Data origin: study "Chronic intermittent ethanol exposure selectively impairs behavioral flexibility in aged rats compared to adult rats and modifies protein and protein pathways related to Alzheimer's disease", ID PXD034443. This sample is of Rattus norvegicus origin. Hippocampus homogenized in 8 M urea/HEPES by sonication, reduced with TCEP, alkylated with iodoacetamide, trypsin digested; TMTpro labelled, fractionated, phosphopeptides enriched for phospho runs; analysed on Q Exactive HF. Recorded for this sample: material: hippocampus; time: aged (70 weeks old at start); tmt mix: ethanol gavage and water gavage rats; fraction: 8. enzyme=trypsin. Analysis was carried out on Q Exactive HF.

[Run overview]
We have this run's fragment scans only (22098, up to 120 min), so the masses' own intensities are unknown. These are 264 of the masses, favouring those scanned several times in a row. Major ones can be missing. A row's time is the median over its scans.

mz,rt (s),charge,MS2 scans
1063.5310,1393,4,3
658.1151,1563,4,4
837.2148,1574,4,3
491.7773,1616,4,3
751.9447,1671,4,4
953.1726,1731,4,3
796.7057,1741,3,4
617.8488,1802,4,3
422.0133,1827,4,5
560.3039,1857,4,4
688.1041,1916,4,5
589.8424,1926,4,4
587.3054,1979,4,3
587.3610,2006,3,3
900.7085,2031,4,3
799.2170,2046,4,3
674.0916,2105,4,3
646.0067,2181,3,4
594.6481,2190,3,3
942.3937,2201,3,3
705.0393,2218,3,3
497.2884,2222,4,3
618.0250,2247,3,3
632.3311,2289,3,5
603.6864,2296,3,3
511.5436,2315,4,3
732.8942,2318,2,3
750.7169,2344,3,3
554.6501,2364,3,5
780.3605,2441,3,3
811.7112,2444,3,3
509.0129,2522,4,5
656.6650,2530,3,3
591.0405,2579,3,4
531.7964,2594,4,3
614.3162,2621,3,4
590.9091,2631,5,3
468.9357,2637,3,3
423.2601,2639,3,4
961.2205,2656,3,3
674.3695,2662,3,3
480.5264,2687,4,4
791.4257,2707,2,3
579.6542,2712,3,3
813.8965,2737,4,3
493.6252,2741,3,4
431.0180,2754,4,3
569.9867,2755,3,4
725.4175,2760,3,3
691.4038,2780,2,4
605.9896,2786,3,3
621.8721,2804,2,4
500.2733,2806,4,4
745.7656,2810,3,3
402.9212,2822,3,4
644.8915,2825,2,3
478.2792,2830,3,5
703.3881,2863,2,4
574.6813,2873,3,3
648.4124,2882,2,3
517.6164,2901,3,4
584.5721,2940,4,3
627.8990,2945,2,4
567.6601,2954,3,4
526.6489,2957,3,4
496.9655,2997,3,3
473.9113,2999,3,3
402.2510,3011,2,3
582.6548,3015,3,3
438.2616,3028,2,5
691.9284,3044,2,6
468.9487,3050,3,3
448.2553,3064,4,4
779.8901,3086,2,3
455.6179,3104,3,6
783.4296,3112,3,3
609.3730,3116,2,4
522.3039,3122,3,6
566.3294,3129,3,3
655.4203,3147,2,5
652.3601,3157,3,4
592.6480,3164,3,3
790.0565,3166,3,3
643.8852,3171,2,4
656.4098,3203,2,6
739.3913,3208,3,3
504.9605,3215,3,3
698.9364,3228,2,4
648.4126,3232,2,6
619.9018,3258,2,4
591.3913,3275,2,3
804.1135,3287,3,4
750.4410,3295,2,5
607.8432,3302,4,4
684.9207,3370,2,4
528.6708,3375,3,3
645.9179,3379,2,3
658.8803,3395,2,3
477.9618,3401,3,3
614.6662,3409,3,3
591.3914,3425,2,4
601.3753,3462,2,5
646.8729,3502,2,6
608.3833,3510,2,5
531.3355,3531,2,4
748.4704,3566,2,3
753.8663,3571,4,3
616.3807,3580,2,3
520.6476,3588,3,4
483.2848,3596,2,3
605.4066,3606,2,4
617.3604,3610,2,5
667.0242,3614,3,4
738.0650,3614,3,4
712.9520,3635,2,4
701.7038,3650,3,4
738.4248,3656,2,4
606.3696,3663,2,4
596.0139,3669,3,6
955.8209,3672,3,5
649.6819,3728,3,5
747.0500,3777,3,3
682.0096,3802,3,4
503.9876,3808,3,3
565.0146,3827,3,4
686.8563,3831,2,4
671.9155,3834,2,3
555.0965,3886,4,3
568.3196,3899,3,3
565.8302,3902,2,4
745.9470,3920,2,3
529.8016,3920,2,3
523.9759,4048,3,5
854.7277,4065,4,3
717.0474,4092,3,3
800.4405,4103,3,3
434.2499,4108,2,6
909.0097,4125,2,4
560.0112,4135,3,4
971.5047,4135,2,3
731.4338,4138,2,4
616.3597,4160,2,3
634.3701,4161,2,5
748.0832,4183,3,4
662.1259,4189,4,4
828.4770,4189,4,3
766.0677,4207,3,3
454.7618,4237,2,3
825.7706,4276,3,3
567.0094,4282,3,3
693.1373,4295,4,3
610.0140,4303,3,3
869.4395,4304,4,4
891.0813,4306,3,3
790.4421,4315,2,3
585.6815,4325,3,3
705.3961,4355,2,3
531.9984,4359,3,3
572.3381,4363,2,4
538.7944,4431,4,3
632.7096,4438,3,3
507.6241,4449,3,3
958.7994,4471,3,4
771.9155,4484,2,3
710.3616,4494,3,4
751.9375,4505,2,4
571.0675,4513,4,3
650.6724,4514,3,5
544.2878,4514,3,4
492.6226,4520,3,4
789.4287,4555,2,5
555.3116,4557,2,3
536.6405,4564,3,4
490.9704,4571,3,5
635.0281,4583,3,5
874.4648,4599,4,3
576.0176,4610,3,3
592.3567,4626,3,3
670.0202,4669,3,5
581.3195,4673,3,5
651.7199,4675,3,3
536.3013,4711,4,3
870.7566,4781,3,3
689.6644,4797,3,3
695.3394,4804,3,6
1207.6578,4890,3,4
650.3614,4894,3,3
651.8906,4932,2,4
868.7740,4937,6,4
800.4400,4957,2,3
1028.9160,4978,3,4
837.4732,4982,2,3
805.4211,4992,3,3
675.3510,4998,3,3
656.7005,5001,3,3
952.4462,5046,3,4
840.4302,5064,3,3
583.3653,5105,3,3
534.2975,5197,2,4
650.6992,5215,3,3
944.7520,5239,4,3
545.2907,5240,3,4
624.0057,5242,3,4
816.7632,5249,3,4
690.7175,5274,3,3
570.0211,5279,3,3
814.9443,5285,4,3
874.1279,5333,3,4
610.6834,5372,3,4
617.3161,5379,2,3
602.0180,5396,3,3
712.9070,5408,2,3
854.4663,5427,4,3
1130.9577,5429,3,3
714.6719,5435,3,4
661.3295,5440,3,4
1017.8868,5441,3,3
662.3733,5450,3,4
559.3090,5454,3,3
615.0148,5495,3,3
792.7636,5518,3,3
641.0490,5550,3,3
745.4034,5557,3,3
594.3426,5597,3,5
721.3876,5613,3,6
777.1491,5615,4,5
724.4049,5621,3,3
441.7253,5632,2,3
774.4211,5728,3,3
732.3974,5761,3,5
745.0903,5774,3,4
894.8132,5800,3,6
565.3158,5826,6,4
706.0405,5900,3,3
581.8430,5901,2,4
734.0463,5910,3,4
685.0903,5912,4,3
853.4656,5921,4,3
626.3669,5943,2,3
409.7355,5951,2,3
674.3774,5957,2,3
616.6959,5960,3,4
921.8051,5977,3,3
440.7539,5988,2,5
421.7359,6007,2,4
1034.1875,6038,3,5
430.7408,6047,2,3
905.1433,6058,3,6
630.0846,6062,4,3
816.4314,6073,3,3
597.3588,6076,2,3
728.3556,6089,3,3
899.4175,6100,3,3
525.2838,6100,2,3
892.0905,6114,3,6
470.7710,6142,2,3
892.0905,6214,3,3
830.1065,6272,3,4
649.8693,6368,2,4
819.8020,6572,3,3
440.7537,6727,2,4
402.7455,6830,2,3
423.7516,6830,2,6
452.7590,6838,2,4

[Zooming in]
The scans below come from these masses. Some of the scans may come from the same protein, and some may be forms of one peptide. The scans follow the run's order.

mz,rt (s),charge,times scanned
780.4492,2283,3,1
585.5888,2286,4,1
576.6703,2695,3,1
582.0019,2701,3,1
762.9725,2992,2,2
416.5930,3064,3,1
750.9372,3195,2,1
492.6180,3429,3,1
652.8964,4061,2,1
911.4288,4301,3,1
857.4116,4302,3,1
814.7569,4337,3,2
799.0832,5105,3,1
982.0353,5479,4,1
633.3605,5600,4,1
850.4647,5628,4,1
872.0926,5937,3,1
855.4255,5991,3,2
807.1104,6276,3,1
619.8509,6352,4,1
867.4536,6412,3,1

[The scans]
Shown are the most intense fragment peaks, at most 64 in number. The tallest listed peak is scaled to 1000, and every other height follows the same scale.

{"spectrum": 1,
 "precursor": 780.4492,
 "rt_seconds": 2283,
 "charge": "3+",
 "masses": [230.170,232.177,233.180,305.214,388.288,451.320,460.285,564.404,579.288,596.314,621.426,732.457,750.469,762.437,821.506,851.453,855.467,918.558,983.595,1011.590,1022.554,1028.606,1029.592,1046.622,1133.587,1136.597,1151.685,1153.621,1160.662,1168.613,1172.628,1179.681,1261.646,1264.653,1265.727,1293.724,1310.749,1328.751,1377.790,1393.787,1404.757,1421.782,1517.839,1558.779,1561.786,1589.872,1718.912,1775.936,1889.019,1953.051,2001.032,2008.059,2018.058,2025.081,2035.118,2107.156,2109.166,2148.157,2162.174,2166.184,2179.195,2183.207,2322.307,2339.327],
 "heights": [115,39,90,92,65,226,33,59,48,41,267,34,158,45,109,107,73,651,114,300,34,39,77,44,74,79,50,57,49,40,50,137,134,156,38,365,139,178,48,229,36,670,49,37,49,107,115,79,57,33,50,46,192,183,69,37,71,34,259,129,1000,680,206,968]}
Call: (tmtpro)-GGC(cam)K(tmtpro)PANQPAEGLK(tmtpro)
Confidence: 99%
Next best: none close
Peak annotations:
precursor 2339.327
b8 1421.782
y6 918.558
b7 1293.724
b4 1011.590
y3 621.426
a8 1393.787
y1 451.320
y10 1328.751
y4 750.469
y10-H2O 1310.749
b6 1179.681
b11 1718.912
a4 983.595
y5 821.506
b11-NH3++ 851.453
b10 1589.872
whole tag 305.214
b12 1775.936
y7-NH3 1029.592
y2 564.404
b13 1889.019
a6 1151.685
y8 1160.662
b3 579.288
y7 1046.622
y7-H2O 1028.606
a7 1265.727
b8-NH3 1404.757
y4-H2O 732.457

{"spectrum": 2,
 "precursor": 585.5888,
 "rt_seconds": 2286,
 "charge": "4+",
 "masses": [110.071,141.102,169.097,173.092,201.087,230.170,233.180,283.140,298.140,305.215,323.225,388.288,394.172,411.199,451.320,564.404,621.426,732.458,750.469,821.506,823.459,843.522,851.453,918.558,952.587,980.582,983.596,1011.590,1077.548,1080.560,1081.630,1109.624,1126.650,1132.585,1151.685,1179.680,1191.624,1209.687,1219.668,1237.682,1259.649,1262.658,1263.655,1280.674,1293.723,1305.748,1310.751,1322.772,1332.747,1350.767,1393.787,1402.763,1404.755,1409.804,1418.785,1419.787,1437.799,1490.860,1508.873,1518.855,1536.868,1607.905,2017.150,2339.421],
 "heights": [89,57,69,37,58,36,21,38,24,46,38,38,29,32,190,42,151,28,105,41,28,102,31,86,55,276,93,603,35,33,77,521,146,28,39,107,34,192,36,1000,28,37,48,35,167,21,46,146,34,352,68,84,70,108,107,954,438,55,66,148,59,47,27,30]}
The same neutral mass as scan 1, in a different charge state and at about the same time. Recurring here: that scan's b6, b7, y1, y2, y3, y4, y5 and y6.
Call: (tmtpro)-GGC(cam)K(tmtpro)PANQPAEGLK(tmtpro)
Confidence: 99%
Next best: none close
Peak annotations:
b4 1011.590
y1 451.320
b7 1293.723
y3 621.426
b6 1179.680
y4 750.469
a4 983.596
y6 918.558
b8-NH3 1404.755
whole tag 305.215
y10-H2O 1310.751
y2 564.404
y5 821.506
a6 1151.685
internal PAN 283.140
internal PANQ 411.199
b11-NH3++ 851.453
y4-H2O 732.458
internal PAE 298.140

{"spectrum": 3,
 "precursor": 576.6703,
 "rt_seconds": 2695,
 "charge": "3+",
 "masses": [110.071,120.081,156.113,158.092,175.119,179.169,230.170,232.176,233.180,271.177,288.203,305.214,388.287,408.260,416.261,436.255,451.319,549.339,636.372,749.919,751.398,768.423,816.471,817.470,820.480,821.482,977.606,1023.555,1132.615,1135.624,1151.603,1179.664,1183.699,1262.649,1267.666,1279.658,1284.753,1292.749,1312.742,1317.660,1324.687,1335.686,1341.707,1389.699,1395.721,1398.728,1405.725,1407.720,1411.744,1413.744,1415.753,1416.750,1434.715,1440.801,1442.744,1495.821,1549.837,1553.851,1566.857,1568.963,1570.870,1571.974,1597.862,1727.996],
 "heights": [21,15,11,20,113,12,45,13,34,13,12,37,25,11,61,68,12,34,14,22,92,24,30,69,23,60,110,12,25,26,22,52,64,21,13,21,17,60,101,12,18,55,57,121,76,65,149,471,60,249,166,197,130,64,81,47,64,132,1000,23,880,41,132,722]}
Call: (tmtpro)-MLSDK(tmtpro)EQLR
Confidence: 90%
Next best: none close
Peak annotations:
precursor 1727.996
y1 175.119
y5 977.606
b6 1312.742
b4 751.398
b1 436.255
b5 1183.699
b7 1440.801
y3 416.261
y8 1292.749
y7 1179.664
whole tag 305.214
b2 549.339
y1-NH3 158.092
a6 1284.753
b3 636.372
y2-NH3 271.177
y2 288.203
a1 408.260

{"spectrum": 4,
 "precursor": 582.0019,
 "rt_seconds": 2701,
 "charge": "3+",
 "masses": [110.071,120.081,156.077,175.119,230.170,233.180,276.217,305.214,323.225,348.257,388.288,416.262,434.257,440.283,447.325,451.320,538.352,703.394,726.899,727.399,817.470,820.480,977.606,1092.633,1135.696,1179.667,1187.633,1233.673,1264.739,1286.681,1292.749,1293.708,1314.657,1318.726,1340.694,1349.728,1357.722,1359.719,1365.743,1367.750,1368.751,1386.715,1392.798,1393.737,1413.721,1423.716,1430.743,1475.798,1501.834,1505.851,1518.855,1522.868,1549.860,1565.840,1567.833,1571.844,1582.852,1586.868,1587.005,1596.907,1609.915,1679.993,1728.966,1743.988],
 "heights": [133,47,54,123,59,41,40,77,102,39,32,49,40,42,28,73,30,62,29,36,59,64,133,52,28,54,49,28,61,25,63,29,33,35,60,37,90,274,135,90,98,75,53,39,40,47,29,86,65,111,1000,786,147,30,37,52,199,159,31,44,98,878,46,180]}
Relative to scan 3, the neutral mass is about 15.99 Da heavier. Shared peaks include that scan's y1, y3, y5, y7 and y8.
Call: (tmtpro)-M(ox)LSDK(tmtpro)EQLR
Confidence: 90%
Next best: none close
Peak annotations:
precursor 1743.988
y5 977.606
y1 175.119
whole tag 305.214
y8 1292.749
b4-CH4SO 703.394
b6-CH4SO 1264.739
y7 1179.667
b7-CH4SO 1392.798
y6 1092.633
y3 416.262
b5-CH4SO 1135.696

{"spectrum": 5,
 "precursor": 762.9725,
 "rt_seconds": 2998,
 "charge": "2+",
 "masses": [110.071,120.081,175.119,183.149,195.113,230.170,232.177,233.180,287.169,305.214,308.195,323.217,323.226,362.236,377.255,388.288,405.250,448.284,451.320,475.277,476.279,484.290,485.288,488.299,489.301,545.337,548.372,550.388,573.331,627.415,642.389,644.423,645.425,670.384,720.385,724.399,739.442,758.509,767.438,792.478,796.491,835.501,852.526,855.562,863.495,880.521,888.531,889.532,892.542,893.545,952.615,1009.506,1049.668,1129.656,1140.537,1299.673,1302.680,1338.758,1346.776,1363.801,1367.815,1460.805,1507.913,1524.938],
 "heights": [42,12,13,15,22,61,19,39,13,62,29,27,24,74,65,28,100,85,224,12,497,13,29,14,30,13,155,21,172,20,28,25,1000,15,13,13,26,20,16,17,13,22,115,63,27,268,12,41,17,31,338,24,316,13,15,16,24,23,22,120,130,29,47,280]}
Call: (tmtpro)-GNPPPIPPK(tmtpro)
Confidence: 99%
Next best: none close
Peak annotations:
y3 645.425
b2 476.279
y6 952.615
y7 1049.668
precursor 1524.938
b6 880.521
y1 451.320
b3 573.331
y2 548.372
a6 852.526
internal PPPI 405.250
a2 448.284
b1 362.236
y5 855.562
whole tag 305.214
internal PPI 308.195
a4 642.389
b6-NH3 863.495
a5 739.442
internal PP 195.113
y4 758.509
y3-H2O 627.415
b5 767.438
b4 670.384
a3 545.337

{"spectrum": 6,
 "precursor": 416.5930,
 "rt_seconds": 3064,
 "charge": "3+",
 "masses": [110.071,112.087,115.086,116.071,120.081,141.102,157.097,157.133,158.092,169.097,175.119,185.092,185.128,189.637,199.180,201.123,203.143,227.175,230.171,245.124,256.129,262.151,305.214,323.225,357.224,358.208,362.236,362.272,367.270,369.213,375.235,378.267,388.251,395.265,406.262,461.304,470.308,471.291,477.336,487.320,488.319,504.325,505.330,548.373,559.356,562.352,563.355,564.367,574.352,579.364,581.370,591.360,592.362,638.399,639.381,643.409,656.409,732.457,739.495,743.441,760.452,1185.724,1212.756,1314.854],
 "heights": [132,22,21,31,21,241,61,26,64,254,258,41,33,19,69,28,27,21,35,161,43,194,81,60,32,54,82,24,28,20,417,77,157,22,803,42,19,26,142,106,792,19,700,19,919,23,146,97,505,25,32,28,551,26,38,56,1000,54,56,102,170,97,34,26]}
Call: (tmtpro)-TVSPALISR
Confidence: 99%
Next best: none close
Peak annotations:
y6 656.409
y5 559.356
b1 406.262
y4 488.319
b2 505.330
b3 592.362
b3-H2O 574.352
y3 375.235
y1 175.119
internal PA 169.097
internal PA-CO 141.102
y2 262.151
b5 760.452
y2-NH3 245.124
a2 477.336
b2-H2O 487.320
y7 743.441
a3 564.367
whole tag 305.214
a1 378.267
internal LI-CO 199.180
y1-NH3 158.092
internal SP-CO 157.097
y3-NH3 358.208
a5 732.457
internal SPA 256.129
internal SP 185.092
y6-NH3 639.381
internal AL 185.128
y3-H2O 357.224
internal IS 201.123
y4-NH3 471.291
y6-H2O 638.399
internal AL-CO 157.133
internal PALI 395.265
immonium R-NH3 112.087
internal LI 227.175
internal SPAL 369.213
y4-H2O 470.308

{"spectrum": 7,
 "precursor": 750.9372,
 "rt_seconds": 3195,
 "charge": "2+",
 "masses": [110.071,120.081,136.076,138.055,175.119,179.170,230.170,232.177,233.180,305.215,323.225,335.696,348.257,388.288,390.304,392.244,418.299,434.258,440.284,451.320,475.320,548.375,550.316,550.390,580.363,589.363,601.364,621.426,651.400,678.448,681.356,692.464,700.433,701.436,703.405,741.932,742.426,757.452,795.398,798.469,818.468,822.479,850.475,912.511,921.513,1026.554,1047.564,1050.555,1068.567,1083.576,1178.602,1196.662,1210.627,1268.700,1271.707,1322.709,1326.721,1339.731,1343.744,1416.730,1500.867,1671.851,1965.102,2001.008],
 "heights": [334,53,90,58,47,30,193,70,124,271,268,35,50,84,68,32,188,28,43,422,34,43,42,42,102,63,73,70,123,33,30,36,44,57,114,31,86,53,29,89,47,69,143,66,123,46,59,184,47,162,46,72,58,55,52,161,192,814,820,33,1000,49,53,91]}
Call: (tmtpro)-LGNNFAEK(tmtpro)
Confidence: 99%
Next best: none close
Peak annotations:
precursor 1500.867
y1 451.320
whole tag 305.215
b1 418.299
b7 1050.555
y7 1083.576
b5 850.475
b6 921.513
y3 651.400
b4 703.405
y2 580.363
y4 798.469
precursor-NH3++ 742.426
a5 822.479
a1 390.304
y5 912.511
b3 589.363
immonium F 120.081
y6 1026.554
b2 475.320
precursor-H2O++ 741.932

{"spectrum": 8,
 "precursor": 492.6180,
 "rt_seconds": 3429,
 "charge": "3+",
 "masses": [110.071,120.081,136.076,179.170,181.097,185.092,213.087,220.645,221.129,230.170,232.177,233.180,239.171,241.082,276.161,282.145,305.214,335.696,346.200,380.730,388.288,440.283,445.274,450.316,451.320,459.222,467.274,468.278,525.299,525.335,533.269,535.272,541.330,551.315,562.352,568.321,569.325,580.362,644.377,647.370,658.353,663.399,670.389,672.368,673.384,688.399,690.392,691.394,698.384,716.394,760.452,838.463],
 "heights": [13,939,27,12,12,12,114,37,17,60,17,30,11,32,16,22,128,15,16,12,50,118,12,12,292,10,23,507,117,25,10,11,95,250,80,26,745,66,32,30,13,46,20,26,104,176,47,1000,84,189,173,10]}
Call: (tmtpro)-YTFPT(-h2o)EK(tmtpro)
Confidence: 85%
Next best: another sequence or form - 15%
Peak annotations:
immonium F 120.081
b2 569.325
b1 468.278
y1 451.320
b2-H2O 551.315
b3 716.394
a3 688.399
y4 760.452
whole tag 305.214
a1 440.283
internal T(-h2o)E 213.087
a2 541.330
b3-H2O 698.384
y2-H2O 562.352
y2 580.362
y3 663.399
immonium Y 136.076
y4++ 380.730
internal T(-h2o)E-CO 185.092
internal PT(-h2o) 181.097

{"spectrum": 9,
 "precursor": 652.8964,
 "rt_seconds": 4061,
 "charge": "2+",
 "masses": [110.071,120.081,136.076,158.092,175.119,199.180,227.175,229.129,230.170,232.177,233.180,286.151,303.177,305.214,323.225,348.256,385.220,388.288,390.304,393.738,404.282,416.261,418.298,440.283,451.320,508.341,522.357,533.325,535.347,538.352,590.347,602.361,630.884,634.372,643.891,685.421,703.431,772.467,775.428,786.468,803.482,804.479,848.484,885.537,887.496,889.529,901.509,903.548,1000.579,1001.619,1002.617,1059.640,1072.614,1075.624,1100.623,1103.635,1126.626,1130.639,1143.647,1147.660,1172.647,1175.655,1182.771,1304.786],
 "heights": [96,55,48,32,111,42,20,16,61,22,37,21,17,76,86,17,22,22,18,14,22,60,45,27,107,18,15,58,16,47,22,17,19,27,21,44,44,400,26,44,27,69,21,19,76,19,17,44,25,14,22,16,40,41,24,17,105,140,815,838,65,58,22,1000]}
Call: (tmtpro)-LDGLTVVGAR
Confidence: 99%
Next best: none close
Peak annotations:
precursor 1304.786
y8 772.467
y1 175.119
y9 887.496
whole tag 305.214
b5 804.479
b2 533.325
b1 418.298
b4-H2O 685.421
b5-H2O 786.468
b4 703.431
b6 903.548
y1-NH3 158.092
y4-NH3 385.220
b3 590.347
b7 1002.617
precursor-H2O++ 643.891
y3-NH3 286.151
b6-H2O 885.537
a1 390.304
y3 303.177
y6 602.361
b8 1059.640
y2-NH3 229.129

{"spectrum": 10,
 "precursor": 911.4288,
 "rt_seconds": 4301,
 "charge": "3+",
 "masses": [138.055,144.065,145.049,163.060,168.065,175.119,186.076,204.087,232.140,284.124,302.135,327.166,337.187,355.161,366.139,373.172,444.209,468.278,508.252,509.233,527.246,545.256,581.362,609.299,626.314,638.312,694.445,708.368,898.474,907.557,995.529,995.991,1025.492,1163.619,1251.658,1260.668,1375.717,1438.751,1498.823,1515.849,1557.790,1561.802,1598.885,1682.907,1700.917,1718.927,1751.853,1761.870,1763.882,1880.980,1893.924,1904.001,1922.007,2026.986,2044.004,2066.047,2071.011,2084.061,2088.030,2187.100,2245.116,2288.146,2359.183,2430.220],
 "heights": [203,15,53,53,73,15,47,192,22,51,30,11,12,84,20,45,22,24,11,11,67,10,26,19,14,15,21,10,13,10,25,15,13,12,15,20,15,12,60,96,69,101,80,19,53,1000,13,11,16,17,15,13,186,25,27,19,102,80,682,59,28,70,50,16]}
Call: (tmtpro)-YLIN(HexNAc2Hex5)VTFEGR
Confidence: 90%
Next best: none close
Peak annotations:
Y1 1718.927
HexNAc fragment oxonium 138.055
HexNAc oxonium 204.087
Y2 1922.007
Y0 1515.849
Y3 2084.061
HexNAc-2H2O oxonium 168.065
HexNAc-H2O oxonium 186.076
b2 581.362
b1 468.278
y2 232.140
b3 694.445
HexHexNAc oxonium 366.139
y5 609.299
y1 175.119
HexNAc fragment oxonium 144.065
y4 508.252
y6 708.368
b5 907.557

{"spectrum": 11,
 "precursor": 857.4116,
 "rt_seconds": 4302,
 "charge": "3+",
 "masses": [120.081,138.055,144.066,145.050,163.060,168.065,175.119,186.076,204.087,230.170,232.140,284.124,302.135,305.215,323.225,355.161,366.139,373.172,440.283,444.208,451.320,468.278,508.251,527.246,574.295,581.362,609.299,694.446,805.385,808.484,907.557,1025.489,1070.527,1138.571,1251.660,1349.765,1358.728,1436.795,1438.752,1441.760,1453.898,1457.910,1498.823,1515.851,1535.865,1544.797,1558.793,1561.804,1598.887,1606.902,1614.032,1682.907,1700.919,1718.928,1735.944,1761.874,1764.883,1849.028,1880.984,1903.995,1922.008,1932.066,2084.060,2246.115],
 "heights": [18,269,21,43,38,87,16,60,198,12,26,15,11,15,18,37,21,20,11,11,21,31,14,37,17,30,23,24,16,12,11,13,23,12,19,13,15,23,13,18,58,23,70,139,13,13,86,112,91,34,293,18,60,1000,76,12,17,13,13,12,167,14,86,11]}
Call: (tmtpro)-YLIN(HexNAc2Hex4)VTFEGR
Confidence: 90%
Next best: none close
Peak annotations:
Y1 1718.928
HexNAc fragment oxonium 138.055
HexNAc oxonium 204.087
Y2 1922.008
Y0 1515.851
HexNAc-2H2O oxonium 168.065
Y3 2084.060
HexNAc-H2O oxonium 186.076
b1 468.278
b2 581.362
y2 232.140
b3 694.446
y5 609.299
HexNAc fragment oxonium 144.066
HexHexNAc oxonium 366.139
immonium F 120.081
y7-NH3 805.385
y1 175.119
whole tag 305.215
y4 508.251
b4 808.484
Y4 2246.115
a1 440.283
b5 907.557

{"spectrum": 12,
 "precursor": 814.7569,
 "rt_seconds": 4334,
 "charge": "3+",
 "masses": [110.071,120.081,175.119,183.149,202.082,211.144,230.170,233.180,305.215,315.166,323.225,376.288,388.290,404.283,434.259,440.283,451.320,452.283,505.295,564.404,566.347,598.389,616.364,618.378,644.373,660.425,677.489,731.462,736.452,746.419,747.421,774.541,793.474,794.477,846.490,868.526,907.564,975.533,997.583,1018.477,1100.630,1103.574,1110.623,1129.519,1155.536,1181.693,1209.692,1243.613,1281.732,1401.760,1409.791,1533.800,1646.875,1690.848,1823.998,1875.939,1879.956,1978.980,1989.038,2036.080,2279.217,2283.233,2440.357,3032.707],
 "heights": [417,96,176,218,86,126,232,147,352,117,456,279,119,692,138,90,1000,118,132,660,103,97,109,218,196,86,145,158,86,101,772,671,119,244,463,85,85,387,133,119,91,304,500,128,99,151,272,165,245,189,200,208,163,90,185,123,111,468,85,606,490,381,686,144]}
Call: (tmtpro)-EALEVEEC(cam)SSDDPIIK(tmtpro)
Confidence: 99%
Next best: none close
Peak annotations:
y1 451.320
b4 747.421
y4 774.541
y2 564.404
b5 846.490
b6 975.533
whole tag 305.215
b3 618.378
y3 677.489
b1 434.259
b2 505.295

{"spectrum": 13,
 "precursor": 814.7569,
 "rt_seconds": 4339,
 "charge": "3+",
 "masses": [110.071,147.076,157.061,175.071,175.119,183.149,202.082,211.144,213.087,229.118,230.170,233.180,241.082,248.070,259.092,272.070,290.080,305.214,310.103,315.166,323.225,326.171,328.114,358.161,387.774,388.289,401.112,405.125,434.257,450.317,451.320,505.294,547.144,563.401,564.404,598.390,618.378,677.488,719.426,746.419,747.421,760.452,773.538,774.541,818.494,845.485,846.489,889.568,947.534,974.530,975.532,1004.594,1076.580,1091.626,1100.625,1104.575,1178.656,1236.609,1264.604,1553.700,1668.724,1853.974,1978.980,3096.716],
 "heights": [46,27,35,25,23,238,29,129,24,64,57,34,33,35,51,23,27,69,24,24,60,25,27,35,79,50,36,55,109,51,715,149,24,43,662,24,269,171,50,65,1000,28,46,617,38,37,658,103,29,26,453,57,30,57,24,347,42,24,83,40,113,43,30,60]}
The same precursor as scan 12 and at about the same time. Shared peaks include scan 12's b3, b4, b5, b6, y1, y2, y3 and y4.
Call: (tmtpro)-EALEVEEC(cam)SSDDPIIK(tmtpro)
Confidence: 99%
Next best: none close
Peak annotations:
b4 747.421
y1 451.320
y2 564.404
b5 846.489
y4 774.541
b6 975.532
b7 1104.575
b3 618.378
internal PI-CO 183.149
y3 677.488
b2 505.294
internal PI 211.144
b12 1668.724
b1 434.257
y5 889.568
b8 1264.604
y4++ 387.774
whole tag 305.214
internal EV 229.118
y7 1091.626
y6 1004.594
internal SSDD 405.125
internal EE 259.092
a4 719.426
y8 1178.656
b11 1553.700
a5 818.494
internal C(cam)S 248.070
internal SS-H2O 157.061
internal EVE 358.161
internal EE-H2O 241.082
a7 1076.580
a6 947.534
internal SS-CO 147.076
internal EC(cam) 290.080
internal DDP 328.114
internal SS 175.071
internal DPI 326.171
internal DP 213.087
a8 1236.609
internal EC(cam)-H2O 272.070

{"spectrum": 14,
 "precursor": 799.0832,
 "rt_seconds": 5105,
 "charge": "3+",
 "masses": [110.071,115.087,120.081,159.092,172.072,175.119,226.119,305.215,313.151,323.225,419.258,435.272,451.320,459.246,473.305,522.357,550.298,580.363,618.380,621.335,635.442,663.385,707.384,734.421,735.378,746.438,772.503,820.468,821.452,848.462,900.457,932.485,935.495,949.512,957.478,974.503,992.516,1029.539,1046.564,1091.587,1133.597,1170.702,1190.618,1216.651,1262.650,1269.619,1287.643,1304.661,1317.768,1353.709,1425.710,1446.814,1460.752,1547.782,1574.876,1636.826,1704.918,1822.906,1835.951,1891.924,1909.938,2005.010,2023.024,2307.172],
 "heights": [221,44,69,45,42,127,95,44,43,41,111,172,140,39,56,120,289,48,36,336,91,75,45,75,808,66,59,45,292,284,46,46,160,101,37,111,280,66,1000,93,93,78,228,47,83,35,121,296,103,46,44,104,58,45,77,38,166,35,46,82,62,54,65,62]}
Call: (tmtpro)-NMANLSGVNGSPQSALDFIR
Confidence: 99%
Next best: none close
Peak annotations:
y9 1046.564
b4 735.378
b3 621.335
y12 1304.661
y7 821.452
b2 550.298
b5 848.462
b7 992.516
y11 1190.618
y3 435.272
b6 935.495
y1 175.119
y12-NH3 1287.643
b1 419.258
b7-H2O 974.503
y8 949.512
internal PQ 226.119
b8 1091.587
y10 1133.597
b10 1262.650
y6 734.421
y5 663.385
immonium F 120.081
y9-NH3 1029.539
y14 1460.752
y8-NH3 932.485
a5 820.468
a4 707.384
y15 1547.782
whole tag 305.215
internal SPQ 313.151
internal NG 172.072

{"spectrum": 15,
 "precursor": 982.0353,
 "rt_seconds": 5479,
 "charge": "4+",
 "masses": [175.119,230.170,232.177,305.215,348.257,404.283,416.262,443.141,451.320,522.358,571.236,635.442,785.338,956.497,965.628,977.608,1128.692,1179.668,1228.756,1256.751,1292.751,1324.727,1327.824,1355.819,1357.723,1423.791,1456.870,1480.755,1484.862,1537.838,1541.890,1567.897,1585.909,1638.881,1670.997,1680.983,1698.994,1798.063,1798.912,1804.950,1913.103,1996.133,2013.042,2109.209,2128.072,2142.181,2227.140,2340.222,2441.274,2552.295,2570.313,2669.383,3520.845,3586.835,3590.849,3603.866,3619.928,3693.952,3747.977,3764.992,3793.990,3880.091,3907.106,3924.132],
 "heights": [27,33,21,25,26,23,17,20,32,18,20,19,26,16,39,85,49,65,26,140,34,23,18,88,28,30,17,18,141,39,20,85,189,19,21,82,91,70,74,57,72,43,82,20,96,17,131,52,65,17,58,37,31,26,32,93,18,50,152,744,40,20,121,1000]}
Against scan 3, this peptide measures about 2197.12 Da heavier. The peaks in common include that scan's y1, y3, y5, y7 and y8.
Call: (tmtpro)-VK(tmtpro)EYQVETIVDTLC(cam)TNMLSDK(tmtpro)EQLR
Confidence: 99%
Next best: none close
Peak annotations:
b8 1585.909
b7 1484.862
b5 1256.751
y16 2227.140
y15 2128.072
b9 1698.994
b6 1355.819
y5 977.608
b8-H2O 1567.897
y14 2013.042
b9-H2O 1680.983
y12 1798.912
b11 1913.103
b10 1798.063
y18 2441.274
y7 1179.668
y19 2570.313
y17 2340.222
b4 1128.692
b12-H2O 1996.133
b3 965.628
y10 1537.838
y20 2669.383
y8 1292.751
y9 1423.791
y1 175.119
a5 1228.756
whole tag 305.215
b1 404.283
a9 1670.997
b13-H2O 2109.209
y11 1638.881
a6 1327.824
b23-H2O 3619.928
y22++ 1480.755
y3 416.262
y19-H2O 2552.295
a7 1456.870
y13++ 956.497

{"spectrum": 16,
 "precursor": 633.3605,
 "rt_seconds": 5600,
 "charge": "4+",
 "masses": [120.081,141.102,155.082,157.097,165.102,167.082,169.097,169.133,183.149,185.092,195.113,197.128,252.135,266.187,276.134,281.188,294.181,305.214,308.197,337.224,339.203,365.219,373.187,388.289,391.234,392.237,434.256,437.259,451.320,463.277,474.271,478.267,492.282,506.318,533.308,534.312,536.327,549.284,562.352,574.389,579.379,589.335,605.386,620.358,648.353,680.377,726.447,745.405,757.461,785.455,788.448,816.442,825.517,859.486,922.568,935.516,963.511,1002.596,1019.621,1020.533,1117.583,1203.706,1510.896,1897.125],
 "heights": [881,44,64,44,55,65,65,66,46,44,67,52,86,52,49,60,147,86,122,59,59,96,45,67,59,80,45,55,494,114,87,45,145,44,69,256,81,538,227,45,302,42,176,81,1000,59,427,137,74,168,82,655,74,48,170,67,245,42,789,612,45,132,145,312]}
Call: (tmtpro)-EDVPAFGPPLPSPPVFQK(tmtpro)
Confidence: 99%
Next best: none close
Peak annotations:
b3 648.353
immonium F 120.081
y6 1019.621
b5 816.442
b7 1020.533
b2 549.284
y1 451.320
y3 726.447
y2 579.379
b6 963.511
y2-NH3 562.352
y5 922.568
internal PPV 294.181
internal PPLPS 492.282
y11 1510.896
b4 745.405
y8 1203.706
internal PPL 308.197
internal GPPL 365.219
internal GPP 252.135
whole tag 305.214
a5 788.448
a3 620.358
y4 825.517
a6 935.516
internal PP 195.113
internal VP-CO 169.133
internal PA 169.097
internal PS-H2O 167.082
internal GP 155.082
internal VP 197.128
internal FQ 276.134
b1 434.256
b8 1117.583
internal PAFG 373.187
internal PSPPV 478.267
internal PA-CO 141.102
internal PS 185.092
internal PS-CO 157.097
internal PPLPSP 589.335
y6-NH3 1002.596

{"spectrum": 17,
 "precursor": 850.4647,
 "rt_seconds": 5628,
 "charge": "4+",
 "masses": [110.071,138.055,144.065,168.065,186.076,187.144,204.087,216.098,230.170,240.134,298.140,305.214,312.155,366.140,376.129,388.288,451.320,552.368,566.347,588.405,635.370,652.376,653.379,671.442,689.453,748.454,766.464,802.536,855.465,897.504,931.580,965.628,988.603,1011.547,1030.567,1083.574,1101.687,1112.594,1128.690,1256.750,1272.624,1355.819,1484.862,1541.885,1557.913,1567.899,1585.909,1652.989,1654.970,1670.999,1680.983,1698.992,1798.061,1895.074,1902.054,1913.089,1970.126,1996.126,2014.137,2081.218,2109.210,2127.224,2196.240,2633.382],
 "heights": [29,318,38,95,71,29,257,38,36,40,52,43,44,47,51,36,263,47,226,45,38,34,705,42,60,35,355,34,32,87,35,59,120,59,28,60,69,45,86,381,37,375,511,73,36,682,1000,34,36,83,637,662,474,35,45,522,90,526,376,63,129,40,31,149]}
Compared with scan 15, this peptide measures about 526.28 Da lighter. Shared peaks include that scan's b4, b5, b6, b7, b8, b9, b10 and b11. Moved by the same mass: scan 15's y5 to 451.320 (y1 here), y7 to 653.379 (y3 here), y8 to 766.464 (y4 here), y9 to 897.504 (y5 here), y10 to 1011.547 (y6 here).
Call: (tmtpro)-VK(tmtpro)EYQVETIVDTLC(cam)TNMLSDK(tmtpro)
Confidence: 99%
Next best: none close
Peak annotations:
b8 1585.909
y3 653.379
b8-H2O 1567.899
b9 1698.992
b9-H2O 1680.983
b12-H2O 1996.126
b11 1913.089
b7 1484.862
b10 1798.061
b5 1256.750
b12 2014.137
b6 1355.819
y4 766.464
y1 451.320
y2 566.347
b17 2633.382
b13-H2O 2109.210
y5 897.504
b4 1128.690
a9 1670.999
y6 1011.547
b3 965.628
internal C(cam)TN 376.129
y7 1112.594
whole tag 305.214
b13 2127.224
y3-H2O 635.370
internal TN 216.098
y8 1272.624
a8 1557.913
b11-H2O 1895.074
y4-H2O 748.454

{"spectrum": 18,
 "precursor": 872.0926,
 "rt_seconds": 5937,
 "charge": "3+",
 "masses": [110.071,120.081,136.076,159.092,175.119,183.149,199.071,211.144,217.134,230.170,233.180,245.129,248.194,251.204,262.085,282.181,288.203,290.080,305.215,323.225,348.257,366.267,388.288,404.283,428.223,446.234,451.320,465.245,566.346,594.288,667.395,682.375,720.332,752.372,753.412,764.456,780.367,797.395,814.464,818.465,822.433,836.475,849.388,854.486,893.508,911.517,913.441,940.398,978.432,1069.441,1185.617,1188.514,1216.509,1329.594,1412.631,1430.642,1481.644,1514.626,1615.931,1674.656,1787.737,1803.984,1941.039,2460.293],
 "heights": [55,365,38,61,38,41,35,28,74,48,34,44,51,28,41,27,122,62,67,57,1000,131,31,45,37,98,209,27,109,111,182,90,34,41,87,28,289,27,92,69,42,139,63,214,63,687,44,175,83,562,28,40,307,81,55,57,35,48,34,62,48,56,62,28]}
Call: (tmtpro)-C(cam)EWC(cam)EFLTC(cam)IPFTDK(tmtpro)
Confidence: 99%
Next best: none close
Peak annotations:
y5 911.517
b5 1069.441
immonium F 120.081
b6 1216.509
b3 780.367
y1 451.320
y3 667.395
b4 940.398
b2 594.288
y2 566.346
y4 814.464
b7 1329.594
internal PF-CO 217.134
whole tag 305.215
y5-H2O 893.508
internal C(cam)E 290.080
immonium W 159.092
b8 1430.642
b8-H2O 1412.631
internal PF 245.129
a3 752.372
internal IP-CO 183.149
internal TC(cam) 262.085
a6 1188.514
internal IP 211.144
b1 465.245

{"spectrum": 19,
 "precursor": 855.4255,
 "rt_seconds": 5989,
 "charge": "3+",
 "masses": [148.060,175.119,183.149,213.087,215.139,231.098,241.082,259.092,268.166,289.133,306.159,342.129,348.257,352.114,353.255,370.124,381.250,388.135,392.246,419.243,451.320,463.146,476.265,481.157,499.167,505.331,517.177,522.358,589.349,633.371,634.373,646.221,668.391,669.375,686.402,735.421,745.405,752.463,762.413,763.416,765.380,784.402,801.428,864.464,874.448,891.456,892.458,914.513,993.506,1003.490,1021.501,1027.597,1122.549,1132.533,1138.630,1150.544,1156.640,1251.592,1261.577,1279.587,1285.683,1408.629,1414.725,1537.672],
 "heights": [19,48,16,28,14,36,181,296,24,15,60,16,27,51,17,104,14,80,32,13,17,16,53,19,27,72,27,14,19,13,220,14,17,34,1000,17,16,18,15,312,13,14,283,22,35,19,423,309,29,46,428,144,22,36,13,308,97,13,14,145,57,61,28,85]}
Call: (tmtpro)-SLEEEEEEEEILDPLGIMR
Confidence: 99%
Next best: none close
Peak annotations:
y6 686.402
b6 1021.501
b5 892.458
b4 763.416
y8 914.513
b7 1150.544
internal EE 259.092
y7 801.428
b3 634.373
internal EE-H2O 241.082
b8 1279.587
y9 1027.597
internal EEE-H2O 370.124
y10 1156.640
b10 1537.672
internal EEE 388.135
b2 505.331
b9 1408.629
y2 306.159
y11 1285.683
y4 476.265
y1 175.119
b6-H2O 1003.490
b7-H2O 1132.533
internal EE-CO 231.098
b5-H2O 874.448
y6-NH3 669.375
b1 392.246
a6 993.506
y12 1414.725
internal DP 213.087
internal EEEE 517.177
internal PLG 268.166
a7 1122.549
a5 864.464
y5 589.349
a4 735.421
b4-H2O 745.405
y2-NH3 289.133
internal PLGI 381.250
y7-NH3 784.402
b8-H2O 1261.577
y10-H2O 1138.630
y3 419.243
a8 1251.592

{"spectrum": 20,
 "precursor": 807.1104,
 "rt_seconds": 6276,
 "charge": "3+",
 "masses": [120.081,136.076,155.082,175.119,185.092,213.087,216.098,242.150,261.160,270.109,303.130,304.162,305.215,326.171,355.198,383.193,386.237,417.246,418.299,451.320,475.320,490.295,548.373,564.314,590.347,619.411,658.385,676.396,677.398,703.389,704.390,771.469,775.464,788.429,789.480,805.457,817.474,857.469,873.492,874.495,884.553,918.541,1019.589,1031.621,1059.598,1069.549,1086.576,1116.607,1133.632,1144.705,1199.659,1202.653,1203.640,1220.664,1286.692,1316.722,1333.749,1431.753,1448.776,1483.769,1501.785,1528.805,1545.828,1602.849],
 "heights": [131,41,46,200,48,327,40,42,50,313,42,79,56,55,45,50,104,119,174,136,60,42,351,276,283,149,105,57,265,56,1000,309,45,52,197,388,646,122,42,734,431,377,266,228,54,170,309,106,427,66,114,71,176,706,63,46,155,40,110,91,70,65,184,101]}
Call: (tmtpro)-LGDNLGPDLSNTLQIFLER
Confidence: 99%
Next best: none close
Peak annotations:
b4 704.390
b6 874.495
y10 1220.664
b5 817.474
y9 1133.632
y6 805.457
y7 918.541
internal PD 213.087
internal GPD 270.109
b8 1086.576
b3 590.347
y4 564.314
y8 1019.589
y5 677.398
y1 175.119
a5 789.480
y13 1545.828
y10-NH3 1203.640
b1 418.299
b8-NH3 1069.549
y11 1333.749
immonium F 120.081
b6-NH3 857.469
y3 417.246
b9 1199.659
y12 1448.776
y9-NH3 1116.607
y14 1602.849
b12-H2O 1483.769
y2 304.162
y10-H2O 1202.653
b12 1501.785
y13-NH3 1528.805
b10 1286.692
b2 475.320
a4 676.396
whole tag 305.215
internal PDL 326.171
y6-NH3 788.429
internal LGPD 383.193
internal IF 261.160
internal PD-CO 185.092
internal GP 155.082
y11-NH3 1316.722
internal LQ 242.150
internal SNT 303.130
y12-NH3 1431.753
internal NT 216.098

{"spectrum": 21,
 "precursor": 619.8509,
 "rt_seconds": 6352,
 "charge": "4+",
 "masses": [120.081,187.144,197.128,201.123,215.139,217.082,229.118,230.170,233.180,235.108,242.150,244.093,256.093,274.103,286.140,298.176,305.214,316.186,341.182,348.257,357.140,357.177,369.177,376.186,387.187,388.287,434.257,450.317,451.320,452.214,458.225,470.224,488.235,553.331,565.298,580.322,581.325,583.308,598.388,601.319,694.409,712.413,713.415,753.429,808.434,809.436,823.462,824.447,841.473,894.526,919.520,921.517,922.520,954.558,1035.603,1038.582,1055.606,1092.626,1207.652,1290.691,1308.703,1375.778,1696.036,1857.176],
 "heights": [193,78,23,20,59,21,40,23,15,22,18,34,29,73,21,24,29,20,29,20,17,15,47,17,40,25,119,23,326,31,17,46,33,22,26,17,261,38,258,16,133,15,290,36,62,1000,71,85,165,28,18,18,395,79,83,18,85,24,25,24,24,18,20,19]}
Call: (tmtpro)-EFLDLLGDTITLQDFK(tmtpro)
Confidence: 99%
Next best: none close
Peak annotations:
b4 809.436
b5 922.520
y1 451.320
y3 713.415
b2 581.325
y2 598.388
immonium F 120.081
y4 841.473
b3 694.409
b1 434.257
y6 1055.606
y4-NH3 824.447
b6 1035.603
y5 954.558
internal TI-CO 187.144
internal GDT 274.103
y4-H2O 823.462
internal TI 215.139
internal LGDT 387.187
internal LD 229.118
internal QD 244.093
whole tag 305.214
internal GDT-H2O 256.093
a5 894.526
b8 1207.652
internal TIT-H2O 298.176
b9-H2O 1290.691
b7 1092.626
b9 1308.703
internal TI-H2O 197.128
a2 553.331
internal DT 217.082
internal LGD 286.140
internal LD-CO 201.123
internal TIT 316.186
y6-NH3 1038.582
internal LQ 242.150
internal TLQD 458.225
internal FLD 376.186
internal LQD 357.177

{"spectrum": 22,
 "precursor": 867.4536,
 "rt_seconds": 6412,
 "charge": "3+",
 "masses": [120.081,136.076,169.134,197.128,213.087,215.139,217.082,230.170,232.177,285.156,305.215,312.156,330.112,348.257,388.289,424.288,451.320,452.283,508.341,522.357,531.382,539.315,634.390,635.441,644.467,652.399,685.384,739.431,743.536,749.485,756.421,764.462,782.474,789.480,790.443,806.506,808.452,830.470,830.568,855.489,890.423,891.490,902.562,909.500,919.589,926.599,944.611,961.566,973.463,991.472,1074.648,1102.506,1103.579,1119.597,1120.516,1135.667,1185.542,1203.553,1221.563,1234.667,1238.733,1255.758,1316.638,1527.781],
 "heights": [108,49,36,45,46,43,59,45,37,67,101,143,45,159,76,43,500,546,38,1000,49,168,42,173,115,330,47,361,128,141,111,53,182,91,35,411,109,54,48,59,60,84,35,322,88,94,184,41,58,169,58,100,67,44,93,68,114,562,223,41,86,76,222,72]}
Call: (tmtpro)-FSLSC(triox)TETLMSELGNIAK(tmtpro)
Confidence: 90%
Next best: none close
Peak annotations:
y2 522.357
b8-H2O 1203.553
b1 452.283
y1 451.320
y5 806.506
b4 739.431
b3 652.399
b8 1221.563
b9-H2O 1316.638
y3 635.441
b6 991.472
b2 539.315
y4 749.485
immonium F 120.081
whole tag 305.215
b7-H2O 1102.506
b7 1120.516
y5-NH3 789.480
y6 919.589
y8 1135.667
internal LGN 285.156
b5 890.423
internal SE 217.082
b6-H2O 973.463
internal TL-H2O 197.128
a1 424.288
internal TL 215.139
b3-H2O 634.390
y6-NH3 902.562

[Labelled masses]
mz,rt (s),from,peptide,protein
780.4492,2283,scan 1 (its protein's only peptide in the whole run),(tmtpro)-GGC(cam)K(tmtpro)PANQPAEGLK(tmtpro),Gprin3 (rests on one peptide)
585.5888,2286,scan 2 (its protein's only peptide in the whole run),(tmtpro)-GGC(cam)K(tmtpro)PANQPAEGLK(tmtpro),Gprin3 (rests on one peptide)
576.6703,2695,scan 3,(tmtpro)-MLSDK(tmtpro)EQLR,Cand1
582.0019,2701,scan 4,(tmtpro)-M(ox)LSDK(tmtpro)EQLR,Cand1
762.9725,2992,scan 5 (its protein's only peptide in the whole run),(tmtpro)-GNPPPIPPK(tmtpro),Cttnbp2 (rests on one peptide)
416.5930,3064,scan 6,(tmtpro)-TVSPALISR,Cand1
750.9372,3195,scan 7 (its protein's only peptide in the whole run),(tmtpro)-LGNNFAEK(tmtpro),Nsg1 (rests on one peptide)
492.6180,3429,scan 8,(tmtpro)-YTFPT(-h2o)EK(tmtpro),Gda
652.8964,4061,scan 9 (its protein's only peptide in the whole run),(tmtpro)-LDGLTVVGAR,Dip2a (rests on one peptide)
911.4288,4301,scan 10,(tmtpro)-YLIN(HexNAc2Hex5)VTFEGR,Grin2b
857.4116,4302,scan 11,(tmtpro)-YLIN(HexNAc2Hex4)VTFEGR,Grin2b
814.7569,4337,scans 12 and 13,(tmtpro)-EALEVEEC(cam)SSDDPIIK(tmtpro),Pja2
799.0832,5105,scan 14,(tmtpro)-NMANLSGVNGSPQSALDFIR,Grin2b
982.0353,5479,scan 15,(tmtpro)-VK(tmtpro)EYQVETIVDTLC(cam)TNMLSDK(tmtpro)EQLR,Cand1
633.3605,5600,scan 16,(tmtpro)-EDVPAFGPPLPSPPVFQK(tmtpro),Rap1gap2
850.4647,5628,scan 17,(tmtpro)-VK(tmtpro)EYQVETIVDTLC(cam)TNMLSDK(tmtpro),Cand1
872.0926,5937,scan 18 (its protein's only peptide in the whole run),(tmtpro)-C(cam)EWC(cam)EFLTC(cam)IPFTDK(tmtpro),Rhbdf1 (rests on one peptide)
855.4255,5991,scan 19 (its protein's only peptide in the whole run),(tmtpro)-SLEEEEEEEEILDPLGIMR,HCLS1-binding protein 3 (A6HAL7) (rests on one peptide)
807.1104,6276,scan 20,(tmtpro)-LGDNLGPDLSNTLQIFLER,Cand1
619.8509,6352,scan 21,(tmtpro)-EFLDLLGDTITLQDFK(tmtpro),Rap1gap2
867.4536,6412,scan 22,(tmtpro)-FSLSC(triox)TETLMSELGNIAK(tmtpro),Gda

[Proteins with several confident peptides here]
- Scans 3, 4, 6, 15, 17 and 20: 5 peptides of Cullin-associated NEDD8-dissociated protein 1 (Cand1, P97536). These scans cover residues 79-103, 374-382 and 600-618 of its 1230 residues.
- Scans 8 and 22: 2 peptides of Guanine deaminase (Gda, Q9WTT6). These scans cover residues 106-112 and 214-231 of its 454 residues.
- Scans 10, 11 and 14: 2 peptides of Glutamate receptor ionotropic, NMDA 2B (Grin2b, Q00960). These scans cover residues 338-347 and 907-926 of its 1482 residues.
- Scans 16 and 21: 2 peptides of RAP1 GTPase activating protein 2 (Rap1gap2, A0A8I6AMZ1). These scans cover residues 366-381 and 484-501 of its 808 residues.